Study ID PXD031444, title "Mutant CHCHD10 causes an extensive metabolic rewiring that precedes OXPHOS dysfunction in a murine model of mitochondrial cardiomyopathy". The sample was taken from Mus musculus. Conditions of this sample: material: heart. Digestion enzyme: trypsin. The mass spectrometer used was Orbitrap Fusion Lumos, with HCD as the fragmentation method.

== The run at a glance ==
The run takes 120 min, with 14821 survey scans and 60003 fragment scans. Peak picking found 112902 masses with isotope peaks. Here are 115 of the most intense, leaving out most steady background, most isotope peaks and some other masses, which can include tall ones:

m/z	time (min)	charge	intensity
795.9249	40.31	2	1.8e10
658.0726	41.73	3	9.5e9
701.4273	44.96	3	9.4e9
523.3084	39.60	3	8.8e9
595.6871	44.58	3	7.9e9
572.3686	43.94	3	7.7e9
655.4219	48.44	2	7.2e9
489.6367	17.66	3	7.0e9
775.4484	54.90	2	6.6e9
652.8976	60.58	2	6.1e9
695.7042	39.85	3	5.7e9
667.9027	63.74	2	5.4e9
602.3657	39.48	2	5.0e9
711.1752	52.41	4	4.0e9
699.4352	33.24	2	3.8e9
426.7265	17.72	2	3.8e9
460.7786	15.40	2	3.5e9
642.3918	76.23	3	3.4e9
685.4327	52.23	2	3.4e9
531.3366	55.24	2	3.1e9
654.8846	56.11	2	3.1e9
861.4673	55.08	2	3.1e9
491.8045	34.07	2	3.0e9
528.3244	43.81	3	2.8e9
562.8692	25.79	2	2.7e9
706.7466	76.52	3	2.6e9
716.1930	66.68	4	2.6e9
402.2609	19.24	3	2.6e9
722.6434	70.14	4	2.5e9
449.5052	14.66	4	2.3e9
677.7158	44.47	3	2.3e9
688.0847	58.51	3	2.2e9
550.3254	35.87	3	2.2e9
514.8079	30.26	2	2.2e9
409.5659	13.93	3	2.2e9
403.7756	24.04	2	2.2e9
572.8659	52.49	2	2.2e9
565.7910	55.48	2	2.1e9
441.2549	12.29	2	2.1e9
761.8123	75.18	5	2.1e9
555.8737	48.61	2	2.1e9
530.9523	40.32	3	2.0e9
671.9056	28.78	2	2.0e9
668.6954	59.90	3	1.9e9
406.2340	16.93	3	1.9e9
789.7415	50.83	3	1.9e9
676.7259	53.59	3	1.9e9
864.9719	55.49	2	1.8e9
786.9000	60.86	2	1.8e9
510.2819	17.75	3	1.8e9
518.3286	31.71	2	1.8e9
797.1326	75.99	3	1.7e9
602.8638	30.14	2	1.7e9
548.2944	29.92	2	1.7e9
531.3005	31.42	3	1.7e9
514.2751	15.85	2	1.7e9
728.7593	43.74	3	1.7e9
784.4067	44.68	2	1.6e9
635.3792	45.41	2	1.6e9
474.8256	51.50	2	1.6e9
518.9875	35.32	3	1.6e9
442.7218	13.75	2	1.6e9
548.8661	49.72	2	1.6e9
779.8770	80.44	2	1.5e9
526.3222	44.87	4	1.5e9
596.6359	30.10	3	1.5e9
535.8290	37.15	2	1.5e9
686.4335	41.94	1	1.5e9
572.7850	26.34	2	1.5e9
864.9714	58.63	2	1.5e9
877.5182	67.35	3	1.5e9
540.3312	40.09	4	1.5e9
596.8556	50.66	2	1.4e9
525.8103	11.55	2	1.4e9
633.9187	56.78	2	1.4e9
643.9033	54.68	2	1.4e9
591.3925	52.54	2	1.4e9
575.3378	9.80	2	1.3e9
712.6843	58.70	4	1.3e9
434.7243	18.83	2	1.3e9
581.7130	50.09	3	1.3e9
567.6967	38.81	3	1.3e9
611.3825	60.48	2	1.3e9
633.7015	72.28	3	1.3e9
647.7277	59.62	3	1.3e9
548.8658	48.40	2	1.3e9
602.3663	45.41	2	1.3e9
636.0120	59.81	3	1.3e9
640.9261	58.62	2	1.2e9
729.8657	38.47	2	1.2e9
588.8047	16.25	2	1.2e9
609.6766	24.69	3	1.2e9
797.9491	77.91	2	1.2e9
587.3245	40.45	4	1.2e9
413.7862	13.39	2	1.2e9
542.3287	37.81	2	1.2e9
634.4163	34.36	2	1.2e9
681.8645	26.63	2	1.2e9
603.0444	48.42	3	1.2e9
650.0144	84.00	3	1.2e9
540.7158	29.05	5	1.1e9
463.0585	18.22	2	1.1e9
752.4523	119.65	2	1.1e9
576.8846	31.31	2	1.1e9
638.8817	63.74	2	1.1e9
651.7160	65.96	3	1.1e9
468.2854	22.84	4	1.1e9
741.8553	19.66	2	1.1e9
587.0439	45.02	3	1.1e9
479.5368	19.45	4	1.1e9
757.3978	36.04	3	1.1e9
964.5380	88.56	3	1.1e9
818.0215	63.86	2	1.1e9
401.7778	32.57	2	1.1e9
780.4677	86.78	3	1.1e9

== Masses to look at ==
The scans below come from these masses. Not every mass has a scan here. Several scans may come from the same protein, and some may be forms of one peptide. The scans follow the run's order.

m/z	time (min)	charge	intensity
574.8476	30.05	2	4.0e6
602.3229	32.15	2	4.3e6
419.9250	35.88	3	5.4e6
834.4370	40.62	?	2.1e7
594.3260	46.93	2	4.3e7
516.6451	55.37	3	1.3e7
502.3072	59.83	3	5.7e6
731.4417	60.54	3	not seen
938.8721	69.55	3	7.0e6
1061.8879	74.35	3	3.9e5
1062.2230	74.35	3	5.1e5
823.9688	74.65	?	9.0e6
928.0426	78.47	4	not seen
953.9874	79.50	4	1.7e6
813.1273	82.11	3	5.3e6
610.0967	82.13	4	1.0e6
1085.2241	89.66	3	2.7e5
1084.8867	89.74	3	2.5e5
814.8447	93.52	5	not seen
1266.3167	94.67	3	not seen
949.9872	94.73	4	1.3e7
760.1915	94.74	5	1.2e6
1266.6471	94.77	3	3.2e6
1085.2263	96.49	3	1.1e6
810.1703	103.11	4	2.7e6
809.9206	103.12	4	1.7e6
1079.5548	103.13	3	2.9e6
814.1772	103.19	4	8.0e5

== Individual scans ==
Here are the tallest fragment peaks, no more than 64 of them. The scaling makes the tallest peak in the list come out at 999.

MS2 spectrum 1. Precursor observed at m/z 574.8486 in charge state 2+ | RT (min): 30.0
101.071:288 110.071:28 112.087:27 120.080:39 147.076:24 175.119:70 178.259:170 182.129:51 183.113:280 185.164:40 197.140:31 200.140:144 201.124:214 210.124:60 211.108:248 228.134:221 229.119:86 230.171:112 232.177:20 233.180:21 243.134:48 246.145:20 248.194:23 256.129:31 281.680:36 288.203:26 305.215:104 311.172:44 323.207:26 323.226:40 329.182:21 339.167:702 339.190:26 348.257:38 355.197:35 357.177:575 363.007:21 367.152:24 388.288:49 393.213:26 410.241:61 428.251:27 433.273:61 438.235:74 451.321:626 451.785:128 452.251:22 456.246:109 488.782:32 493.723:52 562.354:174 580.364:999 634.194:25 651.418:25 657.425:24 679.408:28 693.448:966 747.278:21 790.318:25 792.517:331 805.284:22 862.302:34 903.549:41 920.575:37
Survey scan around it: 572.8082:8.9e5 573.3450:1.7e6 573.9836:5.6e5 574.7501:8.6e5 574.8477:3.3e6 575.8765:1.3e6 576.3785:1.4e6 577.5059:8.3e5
Possible peptides:
  EVQVIEK(+304.21): 99%
Explained peaks: {"Q immonium": 101.071, "internal-VQ-CO": 200.140, "a2+": 201.124, "b2-H2O+": 211.108, "internal-VQ": 228.134, "b2+": 229.119, "internal-IE": 243.134, "tag ion": 305.215, "a3+": 329.182, "b3-H2O+": 339.167, "b3+": 357.177, "a4+": 428.251, "b4-H2O+": 438.235, "y1+": 451.321, "y5-H2O++": 451.785, "b4+": 456.246, "y2-H2O+": 562.354, "y2+": 580.364, "y3+": 693.448, "y4+": 792.517, "y5-NH3+": 903.549, "y5+": 920.575}

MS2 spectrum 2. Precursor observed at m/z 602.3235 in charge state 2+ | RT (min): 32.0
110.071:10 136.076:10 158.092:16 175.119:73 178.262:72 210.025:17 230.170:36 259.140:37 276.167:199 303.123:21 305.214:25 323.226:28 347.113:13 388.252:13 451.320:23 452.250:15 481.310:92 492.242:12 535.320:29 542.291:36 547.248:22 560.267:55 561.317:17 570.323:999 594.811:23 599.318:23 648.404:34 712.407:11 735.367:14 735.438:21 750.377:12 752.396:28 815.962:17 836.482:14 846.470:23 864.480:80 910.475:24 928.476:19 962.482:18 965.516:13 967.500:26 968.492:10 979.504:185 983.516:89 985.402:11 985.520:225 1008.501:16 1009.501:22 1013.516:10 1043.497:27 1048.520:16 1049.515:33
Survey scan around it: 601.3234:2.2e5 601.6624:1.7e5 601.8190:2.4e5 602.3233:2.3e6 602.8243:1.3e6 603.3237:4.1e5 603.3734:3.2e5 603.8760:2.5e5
Possible peptides:
  (+304.21)-M(+15.99)FISETR: 99%
Explained peaks: {"y1-NH3+": 158.092, "y1+": 175.119, "y2-NH3+": 259.140, "y2+": 276.167, "tag ion": 305.214, "b1+": 452.250, "y4+": 492.242, "b2-CH4SO+": 535.320, "p-CH4SO++": 570.323, "b2+": 599.318, "b3-CH4SO+": 648.404, "b3+": 712.407, "y6-NH3+": 735.367, "b4-CH4SO+": 735.438, "y6+": 752.396, "b5-CH4SO+": 864.480, "b5-H2O+": 910.475, "b5+": 928.476}

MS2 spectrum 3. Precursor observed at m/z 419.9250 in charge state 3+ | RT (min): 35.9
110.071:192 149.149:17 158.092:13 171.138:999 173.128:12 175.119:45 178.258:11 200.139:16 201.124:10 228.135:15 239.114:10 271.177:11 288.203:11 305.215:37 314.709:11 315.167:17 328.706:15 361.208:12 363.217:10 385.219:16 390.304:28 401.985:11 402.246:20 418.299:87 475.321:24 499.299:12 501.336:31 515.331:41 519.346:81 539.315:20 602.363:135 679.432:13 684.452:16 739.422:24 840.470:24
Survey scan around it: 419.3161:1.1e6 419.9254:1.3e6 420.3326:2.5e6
Possible peptides:
  (+304.21)-LTHSLNIR: 99%
Explained peaks: {"H immonium": 110.071, "y1-NH3+": 158.092, "y1+": 175.119, "y2-NH3+": 271.177, "y2+": 288.203, "tag ion": 305.215, "internal-SLN": 315.167, "b3++": 328.706, "y6-H2O++": 361.208, "b4-H2O++": 363.217, "y3-NH3+": 385.219, "a1+": 390.304, "y3+": 402.246, "b1+": 418.299, "b2-H2O+": 501.336, "y4+": 515.331, "b2+": 519.346, "y5+": 602.363, "y6+": 739.422, "y7+": 840.470}

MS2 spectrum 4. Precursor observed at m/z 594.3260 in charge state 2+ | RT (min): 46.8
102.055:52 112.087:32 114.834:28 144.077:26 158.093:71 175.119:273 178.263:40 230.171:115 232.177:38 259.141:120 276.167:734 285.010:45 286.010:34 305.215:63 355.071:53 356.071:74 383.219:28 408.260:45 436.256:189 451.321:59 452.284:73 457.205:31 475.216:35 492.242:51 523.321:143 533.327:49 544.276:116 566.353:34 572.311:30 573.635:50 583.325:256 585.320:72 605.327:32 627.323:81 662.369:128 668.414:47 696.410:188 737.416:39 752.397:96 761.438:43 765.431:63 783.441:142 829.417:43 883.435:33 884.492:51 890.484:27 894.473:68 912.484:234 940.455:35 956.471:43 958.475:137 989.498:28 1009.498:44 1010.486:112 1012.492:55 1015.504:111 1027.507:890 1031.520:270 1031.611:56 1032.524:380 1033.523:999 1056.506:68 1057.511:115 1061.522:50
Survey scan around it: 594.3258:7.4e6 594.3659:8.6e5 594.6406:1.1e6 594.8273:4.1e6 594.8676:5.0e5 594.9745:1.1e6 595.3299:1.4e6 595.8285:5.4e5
Against scan 2, this peptide measures about 15.99 Da lighter. The peaks in common include scan 2's y1+, y2+, y4+ and y6+. Shifted by that mass: that scan's b1+ to 436.256, b2+ to 583.325, b3+ to 696.410, b5+ to 912.484.
Possible peptides:
  (+304.21)-MFISETR: 99%
Explained peaks: {"E immonium": 102.055, "R-NH3 immonium": 112.087, "y1-NH3+": 158.093, "y1+": 175.119, "y2-NH3+": 259.141, "y2+": 276.167, "tag ion": 305.215, "a1+": 408.260, "b1+": 436.256, "y4-NH3+": 475.216, "y4+": 492.242, "b2+": 583.325, "p-H2O++": 585.320, "y5+": 605.327, "a3+": 668.414, "b3+": 696.410, "y6+": 752.397, "b4-H2O+": 765.431, "b4+": 783.441, "a5+": 884.492, "b5-H2O+": 894.473, "b5+": 912.484}

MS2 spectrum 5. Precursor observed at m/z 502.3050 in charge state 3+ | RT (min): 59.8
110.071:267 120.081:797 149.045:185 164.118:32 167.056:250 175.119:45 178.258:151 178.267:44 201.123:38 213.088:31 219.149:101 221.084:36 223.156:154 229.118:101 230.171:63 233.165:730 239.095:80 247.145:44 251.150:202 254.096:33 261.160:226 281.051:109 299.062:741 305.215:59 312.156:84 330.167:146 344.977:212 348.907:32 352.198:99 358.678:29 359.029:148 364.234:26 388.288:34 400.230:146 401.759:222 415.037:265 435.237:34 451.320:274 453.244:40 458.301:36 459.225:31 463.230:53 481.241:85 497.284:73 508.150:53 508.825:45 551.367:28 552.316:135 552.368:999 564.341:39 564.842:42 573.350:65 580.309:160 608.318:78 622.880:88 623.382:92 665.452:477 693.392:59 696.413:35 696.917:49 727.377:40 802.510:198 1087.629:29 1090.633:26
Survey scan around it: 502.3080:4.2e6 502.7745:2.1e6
Possible peptides:
  LFVETLHITK(+304.21): 90%
Explained peaks: {"H immonium": 110.071, "F immonium": 120.081, "internal-VE-CO": 201.123, "internal-FV-CO": 219.149, "internal-LH-CO": 223.156, "internal-VE": 229.118, "a2+": 233.165, "internal-FV": 247.145, "internal-LH": 251.150, "b2+": 261.160, "tag ion": 305.215, "internal-VET-H2O": 312.156, "internal-VET": 330.167, "internal-TLH": 352.198, "internal-LHI": 364.234, "y4++": 401.759, "y1+": 451.320, "y5++": 458.301, "internal-ETLH": 481.241, "y6++": 508.825, "y2+": 552.368, "y7-H2O++": 564.341, "y7-H2O++ isotope": 564.842, "y7++": 573.350, "y8++": 622.880, "y8++ isotope": 623.382, "y3+": 665.452, "y9++": 696.413, "y9++ isotope": 696.917, "y4+": 802.510}

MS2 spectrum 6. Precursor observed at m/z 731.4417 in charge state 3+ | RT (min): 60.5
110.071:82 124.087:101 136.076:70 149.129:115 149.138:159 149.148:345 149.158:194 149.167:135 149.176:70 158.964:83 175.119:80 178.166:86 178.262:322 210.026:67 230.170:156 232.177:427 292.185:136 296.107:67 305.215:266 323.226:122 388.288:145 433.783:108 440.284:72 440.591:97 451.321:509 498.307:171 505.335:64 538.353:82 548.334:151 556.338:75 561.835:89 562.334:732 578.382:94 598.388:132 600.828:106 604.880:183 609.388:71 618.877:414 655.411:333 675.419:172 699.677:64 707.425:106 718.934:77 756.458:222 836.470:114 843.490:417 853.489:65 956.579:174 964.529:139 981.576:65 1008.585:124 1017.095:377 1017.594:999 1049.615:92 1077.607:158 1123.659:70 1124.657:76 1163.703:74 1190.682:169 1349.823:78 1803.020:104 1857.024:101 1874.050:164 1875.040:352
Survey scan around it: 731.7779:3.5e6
Possible peptides:
  (+304.21)-K(+304.21)EEQLLSTGFK(+304.21): 99%
Explained peaks: {"tag ion": 305.215, "b2++": 433.783, "y1+": 451.321, "b3++": 498.307, "b4++": 562.334, "y2+": 598.388, "b5++": 618.877, "y3+": 655.411, "b6++": 675.419, "b7++": 718.934, "y4+": 756.458, "y5+": 843.490, "y6+": 956.579, "b4+": 1123.659, "b4+ isotope": 1124.657, "b6+": 1349.823}

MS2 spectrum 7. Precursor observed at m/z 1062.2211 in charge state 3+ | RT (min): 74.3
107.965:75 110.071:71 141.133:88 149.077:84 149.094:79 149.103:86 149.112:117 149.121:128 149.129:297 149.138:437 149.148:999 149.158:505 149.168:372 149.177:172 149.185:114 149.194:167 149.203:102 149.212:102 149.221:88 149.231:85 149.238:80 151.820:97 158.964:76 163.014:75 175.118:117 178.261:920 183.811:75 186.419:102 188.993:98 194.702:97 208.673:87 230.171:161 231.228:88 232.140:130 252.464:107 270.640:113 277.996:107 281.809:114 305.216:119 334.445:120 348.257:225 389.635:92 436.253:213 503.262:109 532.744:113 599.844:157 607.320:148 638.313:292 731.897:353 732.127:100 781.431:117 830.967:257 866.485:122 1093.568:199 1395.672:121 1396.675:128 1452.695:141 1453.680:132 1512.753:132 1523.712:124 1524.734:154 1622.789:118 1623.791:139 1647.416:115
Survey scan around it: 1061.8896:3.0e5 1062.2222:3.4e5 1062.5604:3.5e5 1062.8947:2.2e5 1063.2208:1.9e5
Possible peptides:
  (+304.21)-MSDAGK(+304.21)YTVVAGGNMSTANLFVEGR via the M+1 peak: 99%
Explained peaks: {"y1+": 175.118, "y2+": 232.140, "tag ion": 305.216, "b1+": 436.253, "b6++": 599.844, "y5+": 607.320, "b3+": 638.313, "b8++": 731.897, "b9++": 781.431, "b10++": 830.967, "b11++": 866.485, "y10+": 1093.568, "y13+": 1395.672, "y13+ isotope": 1396.675, "y14+": 1452.695, "y15+": 1523.712, "y16+": 1622.789, "y16+ isotope": 1623.791}

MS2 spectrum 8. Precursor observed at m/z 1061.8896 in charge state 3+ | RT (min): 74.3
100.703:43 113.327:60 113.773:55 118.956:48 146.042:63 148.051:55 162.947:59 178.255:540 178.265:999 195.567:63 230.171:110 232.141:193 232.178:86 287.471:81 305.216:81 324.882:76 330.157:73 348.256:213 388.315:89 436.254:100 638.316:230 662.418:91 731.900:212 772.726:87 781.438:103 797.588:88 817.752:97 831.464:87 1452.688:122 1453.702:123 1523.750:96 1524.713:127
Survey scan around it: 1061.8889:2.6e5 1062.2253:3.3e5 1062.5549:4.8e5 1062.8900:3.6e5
Possible peptides:
  (+304.21)-MSDAGK(+304.21)YTVVAGGNMSTANLFVEGR: 90%
Explained peaks: {"y2+": 232.141, "tag ion": 305.216, "b1+": 436.254, "b3+": 638.316, "b8++": 731.900, "b9++": 781.438, "y14+": 1452.688, "y14+ isotope": 1453.702, "y15+": 1523.750}

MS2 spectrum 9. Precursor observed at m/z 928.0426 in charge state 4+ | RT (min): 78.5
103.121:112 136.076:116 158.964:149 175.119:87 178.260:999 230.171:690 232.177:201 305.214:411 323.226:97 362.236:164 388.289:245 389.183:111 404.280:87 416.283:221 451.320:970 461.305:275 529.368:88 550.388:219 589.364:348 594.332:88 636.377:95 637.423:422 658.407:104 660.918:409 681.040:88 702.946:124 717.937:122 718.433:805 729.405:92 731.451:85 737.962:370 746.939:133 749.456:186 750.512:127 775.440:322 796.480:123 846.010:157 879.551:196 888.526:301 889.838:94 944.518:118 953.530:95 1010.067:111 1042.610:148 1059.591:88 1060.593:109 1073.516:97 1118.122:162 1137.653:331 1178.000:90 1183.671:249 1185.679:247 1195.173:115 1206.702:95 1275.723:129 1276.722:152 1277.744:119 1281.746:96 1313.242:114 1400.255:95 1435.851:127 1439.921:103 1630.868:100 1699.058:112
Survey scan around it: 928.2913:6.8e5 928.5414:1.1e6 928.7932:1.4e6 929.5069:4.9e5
Possible peptides:
  (+304.21)-GVQWIK(+304.21)N(+0.98)GVVLDSNDK(+304.21)YEISVK(+304.21): 99%
Explained peaks: {"Y immonium": 136.076, "tag ion": 305.214, "b1+": 362.236, "y1+": 451.320, "b2+": 461.305, "y2+": 550.388, "b3+": 589.364, "y3+": 637.423, "b6++": 660.918, "b7++": 718.433, "y7++": 737.962, "b8++": 746.939, "y4+": 750.512, "b4+": 775.440, "b9++": 796.480, "b10++": 846.010, "y5+": 879.551, "b5+": 888.526, "b16+++": 889.838, "y11-H2O++": 944.518, "y11++": 953.530, "y12++": 1010.067, "y6+": 1042.610, "y13++": 1059.591, "b14++": 1060.593, "b15++": 1118.122, "y15++": 1137.653, "y16++": 1195.173, "b7+": 1435.851}

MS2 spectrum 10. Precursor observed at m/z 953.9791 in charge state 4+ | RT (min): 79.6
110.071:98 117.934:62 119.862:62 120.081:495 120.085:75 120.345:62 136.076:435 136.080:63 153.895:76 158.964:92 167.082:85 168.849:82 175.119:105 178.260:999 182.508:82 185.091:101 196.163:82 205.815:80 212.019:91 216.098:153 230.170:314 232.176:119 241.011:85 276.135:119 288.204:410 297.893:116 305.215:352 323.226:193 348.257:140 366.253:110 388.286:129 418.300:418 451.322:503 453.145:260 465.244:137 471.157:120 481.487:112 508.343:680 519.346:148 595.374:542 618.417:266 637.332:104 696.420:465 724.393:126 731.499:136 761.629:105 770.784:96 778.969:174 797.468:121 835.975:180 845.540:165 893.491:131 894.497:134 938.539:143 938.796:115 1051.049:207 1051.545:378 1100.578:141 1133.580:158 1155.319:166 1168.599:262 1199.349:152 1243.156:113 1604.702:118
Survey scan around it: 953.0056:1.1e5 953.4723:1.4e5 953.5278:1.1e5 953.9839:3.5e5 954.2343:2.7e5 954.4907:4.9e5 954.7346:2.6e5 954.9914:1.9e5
Possible peptides:
  (+304.21)-LTVLNM(+15.99)MK(+304.21)DDEGEYAFYAGENTTSGK(+304.21): 50%
  (+304.21)-LTVLNMM(+15.99)K(+304.21)DDEGEYAFYAGENTTSGK(+304.21): 40%
Explained peaks, assuming the first: {"F immonium": 120.081, "Y immonium": 136.076, "internal-NT": 216.098, "tag ion": 305.215, "b1+": 418.300, "y1+": 451.322, "y2+": 508.343, "b2+": 519.346, "y3+": 595.374, "b3+": 618.417, "y4+": 696.420, "b4+": 731.499, "y5+": 797.468, "b9++": 835.975, "b5+": 845.540, "b10++": 893.491, "y6-NH3+": 894.497, "b13++": 1051.049, "b13++ isotope": 1051.545, "y9+": 1168.599}

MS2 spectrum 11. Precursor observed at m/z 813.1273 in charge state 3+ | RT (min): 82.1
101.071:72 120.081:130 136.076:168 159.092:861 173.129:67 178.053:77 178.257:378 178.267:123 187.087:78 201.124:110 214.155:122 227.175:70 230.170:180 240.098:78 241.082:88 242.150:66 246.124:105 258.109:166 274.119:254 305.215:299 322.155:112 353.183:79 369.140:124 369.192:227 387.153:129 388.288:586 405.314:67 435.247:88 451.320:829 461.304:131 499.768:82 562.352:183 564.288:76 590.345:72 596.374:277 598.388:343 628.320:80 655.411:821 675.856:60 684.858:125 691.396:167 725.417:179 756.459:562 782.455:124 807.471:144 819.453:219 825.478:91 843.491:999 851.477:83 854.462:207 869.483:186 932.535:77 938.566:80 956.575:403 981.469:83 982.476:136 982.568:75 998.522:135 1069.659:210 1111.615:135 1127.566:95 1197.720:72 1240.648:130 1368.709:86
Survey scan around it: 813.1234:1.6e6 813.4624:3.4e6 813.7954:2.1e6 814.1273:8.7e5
Against scan 6, this peptide measures about 245.06 Da heavier. Recurring here: that scan's y1+, y2+, y3+, y4+, y5+ and y6+. Moved by the same mass, divided by the ion's charge: that scan's b4+ to 1368.709 (b8+ here), b4++ to 684.858 (b8++ here).
Possible peptides:
  ISWYK(+304.21)EEQLLSTGFK(+304.21): 99%
Explained peaks: {"Q immonium": 101.071, "F immonium": 120.081, "Y immonium": 136.076, "W immonium": 159.092, "a2+": 173.129, "b2+": 201.124, "internal-QL-CO": 214.155, "internal-LL": 227.175, "internal-EQ-H2O": 240.098, "internal-QL": 242.150, "internal-SW-CO": 246.124, "internal-EQ": 258.109, "internal-SW": 274.119, "tag ion": 305.215, "internal-EEQ-H2O": 369.140, "b3-H2O+": 369.192, "internal-EEQ": 387.153, "y1+": 451.320, "internal-K(+304.21)E": 562.352, "internal-YK(+304.21)": 596.374, "y2+": 598.388, "y3+": 655.411, "b8-H2O++": 675.856, "b8++": 684.858, "internal-K(+304.21)EE": 691.396, "internal-YK(+304.21)E": 725.417, "y4+": 756.459, "internal-WYK(+304.21)": 782.455, "internal-K(+304.21)EEQ": 819.453, "y5-H2O+": 825.478, "y5+": 843.491, "internal-YK(+304.21)EE": 854.462, "internal-SWYK(+304.21)": 869.483, "y6-H2O+": 938.566, "y6+": 956.575, "b5+": 982.568, "y7+": 1069.659, "b6+": 1111.615, "y8+": 1197.720, "b7+": 1240.648, "b8+": 1368.709}

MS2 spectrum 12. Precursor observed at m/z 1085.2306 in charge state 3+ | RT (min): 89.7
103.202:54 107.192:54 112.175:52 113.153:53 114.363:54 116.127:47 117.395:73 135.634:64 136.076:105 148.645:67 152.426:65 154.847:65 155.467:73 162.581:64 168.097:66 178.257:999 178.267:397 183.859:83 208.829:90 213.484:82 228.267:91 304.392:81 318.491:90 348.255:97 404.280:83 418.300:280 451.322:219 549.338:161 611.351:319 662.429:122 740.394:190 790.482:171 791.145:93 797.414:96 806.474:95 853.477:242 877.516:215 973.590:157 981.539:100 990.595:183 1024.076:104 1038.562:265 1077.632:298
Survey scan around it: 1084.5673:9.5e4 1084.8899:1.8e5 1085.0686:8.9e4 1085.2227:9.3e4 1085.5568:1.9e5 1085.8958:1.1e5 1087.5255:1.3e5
Possible peptides:
  (+304.21)-LMLQSISPSDAGEYTAM(+15.99)VGQLEC(+57.02)K(+304.21) via the M+1 peak: 85%
  (+304.21)-LMLQSISP(+15.99)SDAGEYTAMVGQLEC(+57.02)K(+304.21) via the M+1 peak: 5%
Explained peaks, assuming the first: {"Y immonium": 136.076, "b1+": 418.300, "y1+": 451.322, "b2+": 549.338, "y2+": 611.351, "b3+": 662.429, "y3+": 740.394, "b4+": 790.482, "y4+": 853.477, "b5+": 877.516, "y5+": 981.539, "b6+": 990.595, "y6+": 1038.562, "b7+": 1077.632}

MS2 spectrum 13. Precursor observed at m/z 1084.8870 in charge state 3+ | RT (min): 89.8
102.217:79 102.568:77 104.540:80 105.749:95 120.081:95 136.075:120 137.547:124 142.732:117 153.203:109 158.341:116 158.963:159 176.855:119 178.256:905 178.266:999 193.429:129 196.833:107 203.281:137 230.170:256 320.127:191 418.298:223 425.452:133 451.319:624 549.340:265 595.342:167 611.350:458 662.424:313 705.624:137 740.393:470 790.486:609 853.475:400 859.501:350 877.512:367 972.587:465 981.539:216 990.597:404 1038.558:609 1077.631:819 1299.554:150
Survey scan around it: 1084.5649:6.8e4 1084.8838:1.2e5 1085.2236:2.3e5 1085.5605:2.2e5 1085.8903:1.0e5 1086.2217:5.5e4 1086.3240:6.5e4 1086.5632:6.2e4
Possible peptides:
  (+304.21)-LMLQSISPSDAGEYTAM(+15.99)VGQLEC(+57.02)K(+304.21): 99%
Explained peaks: {"Y immonium": 136.075, "internal-TAM(+15.99)": 320.127, "b1+": 418.298, "y1+": 451.319, "b2+": 549.340, "y2+": 611.350, "b3+": 662.424, "y3+": 740.393, "b4+": 790.486, "y4+": 853.475, "b5-H2O+": 859.501, "b5+": 877.512, "b6-H2O+": 972.587, "y5+": 981.539, "b6+": 990.597, "y6+": 1038.558, "b7+": 1077.631}

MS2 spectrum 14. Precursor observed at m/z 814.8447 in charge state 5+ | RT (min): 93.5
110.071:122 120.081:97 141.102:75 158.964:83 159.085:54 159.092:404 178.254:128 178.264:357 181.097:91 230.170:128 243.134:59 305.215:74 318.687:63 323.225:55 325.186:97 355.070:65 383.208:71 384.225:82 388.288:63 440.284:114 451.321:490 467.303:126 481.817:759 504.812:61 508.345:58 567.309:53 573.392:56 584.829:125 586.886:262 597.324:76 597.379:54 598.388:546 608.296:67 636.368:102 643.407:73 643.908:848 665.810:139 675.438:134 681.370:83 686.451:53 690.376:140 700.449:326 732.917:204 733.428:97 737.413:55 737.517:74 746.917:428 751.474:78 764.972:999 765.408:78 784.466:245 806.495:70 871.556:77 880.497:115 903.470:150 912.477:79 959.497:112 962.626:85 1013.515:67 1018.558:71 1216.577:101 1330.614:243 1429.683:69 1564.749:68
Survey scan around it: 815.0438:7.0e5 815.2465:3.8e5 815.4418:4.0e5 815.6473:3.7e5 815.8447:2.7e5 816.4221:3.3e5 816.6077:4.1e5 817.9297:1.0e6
Possible peptides:
  ELK(+304.21)PVHC(+57.02)GPGIPAVFEYSVHGEPAPTVLWFK(+304.21): 99%
Explained peaks: {"H immonium": 110.071, "F immonium": 120.081, "W immonium": 159.092, "b2+": 243.134, "tag ion": 305.215, "internal-GPGI": 325.186, "y3-NH3++": 384.225, "y1+": 451.321, "b6++": 504.812, "b7++": 584.829, "y2+": 598.388, "b3+": 675.438, "b10-H2O++": 681.370, "b10++": 690.376, "b11++": 746.917, "y3+": 784.466, "b5+": 871.556, "b14++": 880.497, "b22+++": 903.470, "b24+++": 959.497, "b16++": 1018.558}

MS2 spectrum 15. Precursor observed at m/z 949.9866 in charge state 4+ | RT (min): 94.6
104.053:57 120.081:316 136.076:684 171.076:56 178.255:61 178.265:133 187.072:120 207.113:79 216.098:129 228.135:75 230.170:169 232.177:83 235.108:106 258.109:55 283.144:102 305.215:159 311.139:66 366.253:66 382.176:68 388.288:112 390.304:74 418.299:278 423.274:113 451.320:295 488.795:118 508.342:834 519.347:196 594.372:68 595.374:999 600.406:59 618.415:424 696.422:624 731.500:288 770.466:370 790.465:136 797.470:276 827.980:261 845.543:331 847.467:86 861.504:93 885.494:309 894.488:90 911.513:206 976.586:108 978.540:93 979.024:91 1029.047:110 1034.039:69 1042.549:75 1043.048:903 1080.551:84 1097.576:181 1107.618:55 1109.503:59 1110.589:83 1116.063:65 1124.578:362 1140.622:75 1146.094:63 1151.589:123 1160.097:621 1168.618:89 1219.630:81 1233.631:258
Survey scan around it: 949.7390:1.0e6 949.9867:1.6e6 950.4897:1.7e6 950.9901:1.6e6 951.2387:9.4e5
Possible peptides:
  (+304.21)-LTVLNMMK(+304.21)DDEGEYAFYAGENTTSGK(+304.21): 99%
Explained peaks: {"M immonium": 104.053, "F immonium": 120.081, "Y immonium": 136.076, "internal-EG": 187.072, "internal-YA-CO": 207.113, "internal-NT": 216.098, "internal-LN": 228.135, "internal-YA": 235.108, "internal-AGE": 258.109, "internal-FY-CO": 283.144, "tag ion": 305.215, "internal-FY": 311.139, "internal-YAF": 382.176, "a1+": 390.304, "b1+": 418.299, "y1+": 451.320, "y2+": 508.342, "b2+": 519.347, "y3+": 595.374, "b3-H2O+": 600.406, "b3+": 618.415, "y4+": 696.422, "b4+": 731.500, "b8++": 770.466, "y5+": 797.470, "b9++": 827.980, "b5+": 845.543, "b10++": 885.494, "y6-NH3+": 894.488, "y6+": 911.513, "b6+": 976.586, "b13-H2O++": 1034.039, "b13++": 1043.048, "y8-NH3+": 1080.551, "y8+": 1097.576, "b7+": 1107.618, "b14-NH3++": 1116.063, "b14++": 1124.578, "y9-NH3+": 1151.589, "b15++": 1160.097, "y9+": 1168.618, "b16++": 1233.631}

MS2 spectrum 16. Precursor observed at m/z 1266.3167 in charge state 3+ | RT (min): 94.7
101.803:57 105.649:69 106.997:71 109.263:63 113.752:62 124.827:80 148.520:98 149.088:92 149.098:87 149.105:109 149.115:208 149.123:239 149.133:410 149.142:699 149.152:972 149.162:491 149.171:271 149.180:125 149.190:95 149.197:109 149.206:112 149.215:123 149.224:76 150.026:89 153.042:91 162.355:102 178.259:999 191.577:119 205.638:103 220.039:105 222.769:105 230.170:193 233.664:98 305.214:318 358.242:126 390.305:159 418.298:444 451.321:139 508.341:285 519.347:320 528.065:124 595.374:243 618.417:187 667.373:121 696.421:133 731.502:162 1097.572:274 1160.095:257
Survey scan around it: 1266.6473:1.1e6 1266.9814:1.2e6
The same neutral mass as scan 15, at another charge and at about the same time. Shared peaks include scan 15's b3+, b4+, b15++, y1+, y2+, y3+, y4+ and y8+.
Possible peptides:
  (+304.21)-LTVLNMMK(+304.21)DDEGEYAFYAGENTTSGK(+304.21): 90%
Explained peaks: {"tag ion": 305.214, "a1+": 390.305, "b1+": 418.298, "y1+": 451.321, "y2+": 508.341, "b2+": 519.347, "y3+": 595.374, "b3+": 618.417, "y4+": 696.421, "b4+": 731.502, "y8+": 1097.572, "b15++": 1160.095}

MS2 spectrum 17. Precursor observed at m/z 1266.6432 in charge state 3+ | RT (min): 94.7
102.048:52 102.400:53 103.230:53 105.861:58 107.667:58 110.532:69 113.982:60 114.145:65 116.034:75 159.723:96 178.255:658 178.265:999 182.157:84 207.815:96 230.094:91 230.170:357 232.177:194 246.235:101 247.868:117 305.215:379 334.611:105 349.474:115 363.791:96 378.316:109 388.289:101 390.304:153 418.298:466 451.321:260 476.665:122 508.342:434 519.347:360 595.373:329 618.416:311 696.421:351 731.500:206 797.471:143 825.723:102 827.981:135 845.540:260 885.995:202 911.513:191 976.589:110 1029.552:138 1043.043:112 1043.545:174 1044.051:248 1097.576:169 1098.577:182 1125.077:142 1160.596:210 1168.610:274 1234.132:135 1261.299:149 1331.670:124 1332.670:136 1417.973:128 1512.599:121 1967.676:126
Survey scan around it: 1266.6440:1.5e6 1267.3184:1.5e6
Possible peptides: unknown

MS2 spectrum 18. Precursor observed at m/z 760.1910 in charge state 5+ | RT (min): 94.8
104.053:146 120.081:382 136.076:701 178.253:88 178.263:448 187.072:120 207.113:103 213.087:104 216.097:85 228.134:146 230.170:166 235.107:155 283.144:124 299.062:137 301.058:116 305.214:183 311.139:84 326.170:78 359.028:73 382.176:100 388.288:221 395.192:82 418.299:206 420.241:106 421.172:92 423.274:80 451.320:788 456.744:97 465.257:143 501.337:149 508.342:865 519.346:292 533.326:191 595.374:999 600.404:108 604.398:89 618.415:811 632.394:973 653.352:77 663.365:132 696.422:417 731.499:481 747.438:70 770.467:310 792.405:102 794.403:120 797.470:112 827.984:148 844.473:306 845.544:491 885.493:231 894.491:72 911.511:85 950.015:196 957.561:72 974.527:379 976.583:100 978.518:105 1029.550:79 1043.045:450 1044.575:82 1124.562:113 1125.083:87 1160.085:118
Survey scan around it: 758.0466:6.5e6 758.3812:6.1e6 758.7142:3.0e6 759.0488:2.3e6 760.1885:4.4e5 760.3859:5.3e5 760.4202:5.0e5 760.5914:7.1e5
Same neutral mass as scan 15, at another charge and at about the same time. Shared peaks include that scan's b10++, b13++, y1+, y2+, y3+, y4+, y5+ and y6+.
Possible peptides:
  (+304.21)-LTVLNMMK(+304.21)DDEGEYAFYAGENTTSGK(+304.21): 99%
Explained peaks: {"M immonium": 104.053, "F immonium": 120.081, "Y immonium": 136.076, "internal-EG": 187.072, "internal-YA-CO": 207.113, "internal-NT": 216.097, "internal-LN": 228.134, "internal-YA": 235.107, "internal-FY-CO": 283.144, "tag ion": 305.214, "internal-FY": 311.139, "internal-YAF": 382.176, "b1+": 418.299, "internal-GEYA": 421.172, "y1+": 451.320, "b2-H2O+": 501.337, "y2+": 508.342, "b2+": 519.346, "y3+": 595.374, "b3-H2O+": 600.404, "b3+": 618.415, "internal-K(+304.21)DD": 663.365, "y4+": 696.422, "b4+": 731.499, "b8++": 770.467, "internal-K(+304.21)DDE": 792.405, "internal-MK(+304.21)DD": 794.403, "y5+": 797.470, "b9++": 827.984, "b5+": 845.544, "b10++": 885.493, "y6-NH3+": 894.491, "y6+": 911.511, "b11++": 950.015, "b6+": 976.583, "b12++": 978.518, "b13++": 1043.045}

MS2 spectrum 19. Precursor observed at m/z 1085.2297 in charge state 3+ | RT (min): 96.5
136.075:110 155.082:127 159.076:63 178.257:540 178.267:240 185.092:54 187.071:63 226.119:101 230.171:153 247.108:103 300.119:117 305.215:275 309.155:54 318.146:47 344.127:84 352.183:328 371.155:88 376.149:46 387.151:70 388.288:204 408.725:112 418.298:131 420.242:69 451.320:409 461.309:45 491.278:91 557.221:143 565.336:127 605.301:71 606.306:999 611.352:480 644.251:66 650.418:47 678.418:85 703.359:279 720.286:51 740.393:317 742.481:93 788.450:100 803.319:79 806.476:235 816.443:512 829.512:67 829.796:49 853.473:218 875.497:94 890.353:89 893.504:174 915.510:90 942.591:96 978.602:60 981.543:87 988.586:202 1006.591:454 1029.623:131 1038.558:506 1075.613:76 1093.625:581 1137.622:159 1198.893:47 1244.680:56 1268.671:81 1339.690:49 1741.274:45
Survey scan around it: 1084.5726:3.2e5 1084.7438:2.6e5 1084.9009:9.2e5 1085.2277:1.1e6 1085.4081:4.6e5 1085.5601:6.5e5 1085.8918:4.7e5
Possible peptides:
  (+304.21)-LM(+15.99)LQSISPSDAGEYTAMVGQLEC(+57.02)K(+304.21) via the M+1 peak: 90%
Explained peaks: {"Y immonium": 136.075, "internal-DA-CO": 159.076, "internal-SP": 185.092, "internal-DA": 187.071, "internal-PSD": 300.119, "tag ion": 305.215, "internal-PSDA": 371.155, "internal-SPSD": 387.151, "b1+": 418.298, "y1+": 451.320, "internal-PSDAGE": 557.221, "b2+": 565.336, "y2+": 611.352, "a3+": 650.418, "b3+": 678.418, "y3+": 740.393, "b4-CH4SO+": 742.481, "b4+": 806.476, "b5-CH4SO+": 829.512, "y4+": 853.473, "b5-H2O+": 875.497, "b5+": 893.504, "b6-CH4SO+": 942.591, "a6+": 978.602, "y5+": 981.543, "b6-H2O+": 988.586, "b6+": 1006.591, "b7-CH4SO+": 1029.623, "y6+": 1038.558, "b7-H2O+": 1075.613, "b7+": 1093.625, "y7+": 1137.622, "y8+": 1268.671, "y9+": 1339.690}

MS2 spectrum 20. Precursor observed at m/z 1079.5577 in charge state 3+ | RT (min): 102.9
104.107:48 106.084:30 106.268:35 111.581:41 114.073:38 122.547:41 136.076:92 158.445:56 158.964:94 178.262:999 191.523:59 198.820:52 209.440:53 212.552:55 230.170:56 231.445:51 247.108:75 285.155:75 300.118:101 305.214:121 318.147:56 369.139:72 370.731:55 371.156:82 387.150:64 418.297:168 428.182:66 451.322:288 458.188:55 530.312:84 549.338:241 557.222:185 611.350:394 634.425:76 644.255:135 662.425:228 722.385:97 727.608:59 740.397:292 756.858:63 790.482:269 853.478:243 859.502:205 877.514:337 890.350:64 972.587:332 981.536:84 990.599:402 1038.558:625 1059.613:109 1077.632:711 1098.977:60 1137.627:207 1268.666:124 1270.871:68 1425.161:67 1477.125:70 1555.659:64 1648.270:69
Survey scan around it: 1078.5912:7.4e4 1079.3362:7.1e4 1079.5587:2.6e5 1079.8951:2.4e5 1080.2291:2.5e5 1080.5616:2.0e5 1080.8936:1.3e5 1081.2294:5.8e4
Relative to scan 13, this peptide measures about 15.99 Da lighter. Recurring here: scan 13's b6+, b7+, y1+, y2+, y3+, y4+, y5+ and y6+.
Possible peptides:
  (+304.21)-LMLQSISPSDAGEYTAMVGQLEC(+57.02)K(+304.21): 99%
Explained peaks: {"Y immonium": 136.076, "internal-VGQ": 285.155, "internal-PSD": 300.118, "tag ion": 305.214, "internal-PSDA": 371.156, "internal-SPSD": 387.150, "b1+": 418.297, "y1+": 451.322, "b2+": 549.338, "internal-PSDAGE": 557.222, "y2+": 611.350, "a3+": 634.425, "b3+": 662.425, "y3-H2O+": 722.385, "y3+": 740.397, "b4+": 790.482, "y4+": 853.478, "b5-H2O+": 859.502, "b5+": 877.514, "b6-H2O+": 972.587, "y5+": 981.536, "b6+": 990.599, "y6+": 1038.558, "b7-H2O+": 1059.613, "b7+": 1077.632, "y7+": 1137.627, "y8+": 1268.666}

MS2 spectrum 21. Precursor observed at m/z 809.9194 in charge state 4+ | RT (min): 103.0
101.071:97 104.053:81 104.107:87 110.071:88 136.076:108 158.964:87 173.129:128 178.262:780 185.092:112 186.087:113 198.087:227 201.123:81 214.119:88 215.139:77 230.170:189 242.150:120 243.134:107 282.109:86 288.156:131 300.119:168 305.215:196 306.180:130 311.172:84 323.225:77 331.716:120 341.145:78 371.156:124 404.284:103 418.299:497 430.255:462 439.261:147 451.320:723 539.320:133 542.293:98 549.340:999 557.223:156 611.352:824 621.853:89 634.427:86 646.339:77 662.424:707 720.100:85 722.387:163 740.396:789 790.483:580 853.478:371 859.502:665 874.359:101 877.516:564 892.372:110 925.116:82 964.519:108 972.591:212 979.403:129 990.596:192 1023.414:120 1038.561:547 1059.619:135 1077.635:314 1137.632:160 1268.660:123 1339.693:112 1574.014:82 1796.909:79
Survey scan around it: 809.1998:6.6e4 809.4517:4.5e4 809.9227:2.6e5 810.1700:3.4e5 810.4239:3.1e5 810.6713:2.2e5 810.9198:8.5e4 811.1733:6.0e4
Same neutral mass as scan 20, at another charge and at about the same time. Shared peaks include scan 20's b7+, y1+, y2+, y3+, y4+, y6+, y7+ and y8+.
Possible peptides:
  (+304.21)-LMLQSISPSDAGEYTAMVGQLEC(+57.02)K(+304.21): 99%
Explained peaks: {"Q immonium": 101.071, "M immonium": 104.053, "Y immonium": 136.076, "internal-SI-CO": 173.129, "internal-SP": 185.092, "internal-GQ": 186.087, "internal-SI": 201.123, "internal-LE-CO": 215.139, "internal-LQ": 242.150, "internal-LE": 243.134, "internal-PSD-H2O": 282.109, "internal-SIS": 288.156, "internal-PSD": 300.119, "tag ion": 305.215, "y2++": 306.180, "internal-PSDA": 371.156, "b1+": 418.299, "y1+": 451.320, "b2+": 549.340, "internal-PSDAGE": 557.223, "y2+": 611.352, "a3+": 634.427, "b3+": 662.424, "y3-H2O+": 722.387, "y3+": 740.396, "b4+": 790.483, "y4+": 853.478, "b5-H2O+": 859.502, "b5+": 877.516, "y5-NH3+": 964.519, "b6-H2O+": 972.591, "b6+": 990.596, "y6+": 1038.561, "b7-H2O+": 1059.619, "b7+": 1077.635, "y7+": 1137.632, "y8+": 1268.660, "y9+": 1339.693, "b14+": 1796.909}

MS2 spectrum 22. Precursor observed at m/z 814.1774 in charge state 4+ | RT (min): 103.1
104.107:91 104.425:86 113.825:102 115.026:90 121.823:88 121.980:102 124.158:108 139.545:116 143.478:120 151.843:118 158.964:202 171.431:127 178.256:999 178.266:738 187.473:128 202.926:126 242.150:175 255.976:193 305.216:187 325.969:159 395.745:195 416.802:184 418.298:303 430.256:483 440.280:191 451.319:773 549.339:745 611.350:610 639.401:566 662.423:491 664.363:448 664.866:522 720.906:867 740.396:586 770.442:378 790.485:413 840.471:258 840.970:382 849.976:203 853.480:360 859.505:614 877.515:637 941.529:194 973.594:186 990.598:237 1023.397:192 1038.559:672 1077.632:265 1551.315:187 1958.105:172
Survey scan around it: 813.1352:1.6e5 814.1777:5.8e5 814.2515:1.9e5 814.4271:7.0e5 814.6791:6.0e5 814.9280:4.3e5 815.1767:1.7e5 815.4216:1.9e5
Possible peptides:
  (+304.21)-LMLQSISPSDAGEYTAM(+15.99)VGQLEC(+57.02)K(+304.21) via the M+1 peak: 80%
  (+304.21)-LMLQSISP(+15.99)SDAGEYTAMVGQLEC(+57.02)K(+304.21) via the M+1 peak: 10%
Explained peaks, assuming the first: {"internal-LQ": 242.150, "tag ion": 305.216, "b1+": 418.298, "y1+": 451.319, "b2+": 549.339, "y2+": 611.350, "b3+": 662.423, "y3+": 740.396, "b4+": 790.485, "y4+": 853.480, "b5-H2O+": 859.505, "b5+": 877.515, "b6+": 990.598, "y6+": 1038.559, "b7+": 1077.632}

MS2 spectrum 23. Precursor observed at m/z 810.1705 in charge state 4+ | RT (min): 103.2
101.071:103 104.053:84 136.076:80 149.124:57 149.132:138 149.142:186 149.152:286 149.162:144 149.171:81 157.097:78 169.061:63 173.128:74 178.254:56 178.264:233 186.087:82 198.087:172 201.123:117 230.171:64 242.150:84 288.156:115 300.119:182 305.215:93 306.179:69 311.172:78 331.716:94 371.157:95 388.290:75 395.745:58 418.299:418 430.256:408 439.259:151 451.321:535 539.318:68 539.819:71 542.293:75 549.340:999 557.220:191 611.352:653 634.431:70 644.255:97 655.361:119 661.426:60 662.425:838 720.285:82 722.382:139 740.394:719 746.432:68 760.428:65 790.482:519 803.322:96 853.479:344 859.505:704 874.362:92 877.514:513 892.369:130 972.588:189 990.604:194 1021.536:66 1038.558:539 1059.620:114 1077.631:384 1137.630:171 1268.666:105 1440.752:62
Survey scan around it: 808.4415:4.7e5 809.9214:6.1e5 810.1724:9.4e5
Possible peptides:
  (+304.21)-LMLQSISPSDAGEYTAMVGQLEC(+57.02)K(+304.21) via the M+1 peak: 99%
Explained peaks: {"Q immonium": 101.071, "M immonium": 104.053, "Y immonium": 136.076, "internal-VG": 157.097, "internal-SI-CO": 173.128, "internal-GQ": 186.087, "internal-SI": 201.123, "internal-LQ": 242.150, "internal-SIS": 288.156, "internal-PSD": 300.119, "tag ion": 305.215, "y2++": 306.179, "internal-PSDA": 371.157, "b1+": 418.299, "y1+": 451.321, "b2+": 549.340, "internal-PSDAGE": 557.220, "y2+": 611.352, "a3+": 634.431, "b3+": 662.425, "y3-H2O+": 722.382, "y3+": 740.394, "b4+": 790.482, "y4+": 853.479, "b5-H2O+": 859.505, "b5+": 877.514, "b6-H2O+": 972.588, "b6+": 990.604, "y6-NH3+": 1021.536, "y6+": 1038.558, "b7-H2O+": 1059.620, "b7+": 1077.631, "y7+": 1137.630, "y8+": 1268.666, "y10+": 1440.752}

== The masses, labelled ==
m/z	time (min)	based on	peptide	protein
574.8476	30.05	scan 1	EVQVIEK(+304.21)	Ttn
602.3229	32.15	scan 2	(+304.21)-M(+15.99)FISETR	Ttn
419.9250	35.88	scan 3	(+304.21)-LTHSLNIR	Ttn
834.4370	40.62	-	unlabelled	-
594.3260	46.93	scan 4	(+304.21)-MFISETR	Ttn
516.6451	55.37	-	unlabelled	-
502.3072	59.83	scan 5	LFVETLHITK(+304.21)	Ttn
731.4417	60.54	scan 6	(+304.21)-K(+304.21)EEQLLSTGFK(+304.21)	Ttn
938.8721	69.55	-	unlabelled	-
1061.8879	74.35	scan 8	(+304.21)-MSDAGK(+304.21)YTVVAGGNMSTANLFVEGR	Ttn
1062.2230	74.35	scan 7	(+304.21)-MSDAGK(+304.21)YTVVAGGNMSTANLFVEGR via the M+1 peak	Ttn
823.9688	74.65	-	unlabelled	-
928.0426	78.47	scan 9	(+304.21)-GVQWIK(+304.21)N(+0.98)GVVLDSNDK(+304.21)YEISVK(+304.21)	Ttn
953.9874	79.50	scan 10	(+304.21)-LTVLNM(+15.99)MK(+304.21)DDEGEYAFYAGENTTSGK(+304.21) (site uncertain)	Ttn
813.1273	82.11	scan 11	ISWYK(+304.21)EEQLLSTGFK(+304.21)	Ttn
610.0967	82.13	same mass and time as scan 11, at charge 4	ISWYK(+304.21)EEQLLSTGFK(+304.21)	Ttn
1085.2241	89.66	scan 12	(+304.21)-LMLQSISPSDAGEYTAM(+15.99)VGQLEC(+57.02)K(+304.21) via the M+1 peak (site uncertain)	Ttn
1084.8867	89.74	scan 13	(+304.21)-LMLQSISPSDAGEYTAM(+15.99)VGQLEC(+57.02)K(+304.21)	Ttn
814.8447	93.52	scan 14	ELK(+304.21)PVHC(+57.02)GPGIPAVFEYSVHGEPAPTVLWFK(+304.21)	Ttn
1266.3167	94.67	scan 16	(+304.21)-LTVLNMMK(+304.21)DDEGEYAFYAGENTTSGK(+304.21)	Ttn
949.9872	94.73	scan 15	(+304.21)-LTVLNMMK(+304.21)DDEGEYAFYAGENTTSGK(+304.21)	Ttn
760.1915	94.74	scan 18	(+304.21)-LTVLNMMK(+304.21)DDEGEYAFYAGENTTSGK(+304.21)	Ttn
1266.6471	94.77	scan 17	unlabelled	-
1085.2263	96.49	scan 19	(+304.21)-LM(+15.99)LQSISPSDAGEYTAMVGQLEC(+57.02)K(+304.21) via the M+1 peak	Ttn
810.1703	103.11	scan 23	(+304.21)-LMLQSISPSDAGEYTAMVGQLEC(+57.02)K(+304.21) via the M+1 peak	Ttn
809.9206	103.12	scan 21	(+304.21)-LMLQSISPSDAGEYTAMVGQLEC(+57.02)K(+304.21)	Ttn
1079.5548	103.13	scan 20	(+304.21)-LMLQSISPSDAGEYTAMVGQLEC(+57.02)K(+304.21)	Ttn
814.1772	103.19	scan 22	(+304.21)-LMLQSISPSDAGEYTAM(+15.99)VGQLEC(+57.02)K(+304.21) via the M+1 peak (site uncertain)	Ttn

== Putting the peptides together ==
- Scans 1, 2, 3, 4, 5, 6, 7, 8, 9, 10, 11, 12, 13, 14, 15, 16, 18, 19, 20, 21, 22 and 23: 11 peptides of Titin (Ttn, A2ASS6). These scans cover residues 2595-2620, 2743-2764, 2857-2880, 2883-2892, 3027-3034, 3127-3151, 3161-3167, 3211-3217, 3276-3290 and 3630-3660 of its 35213 residues.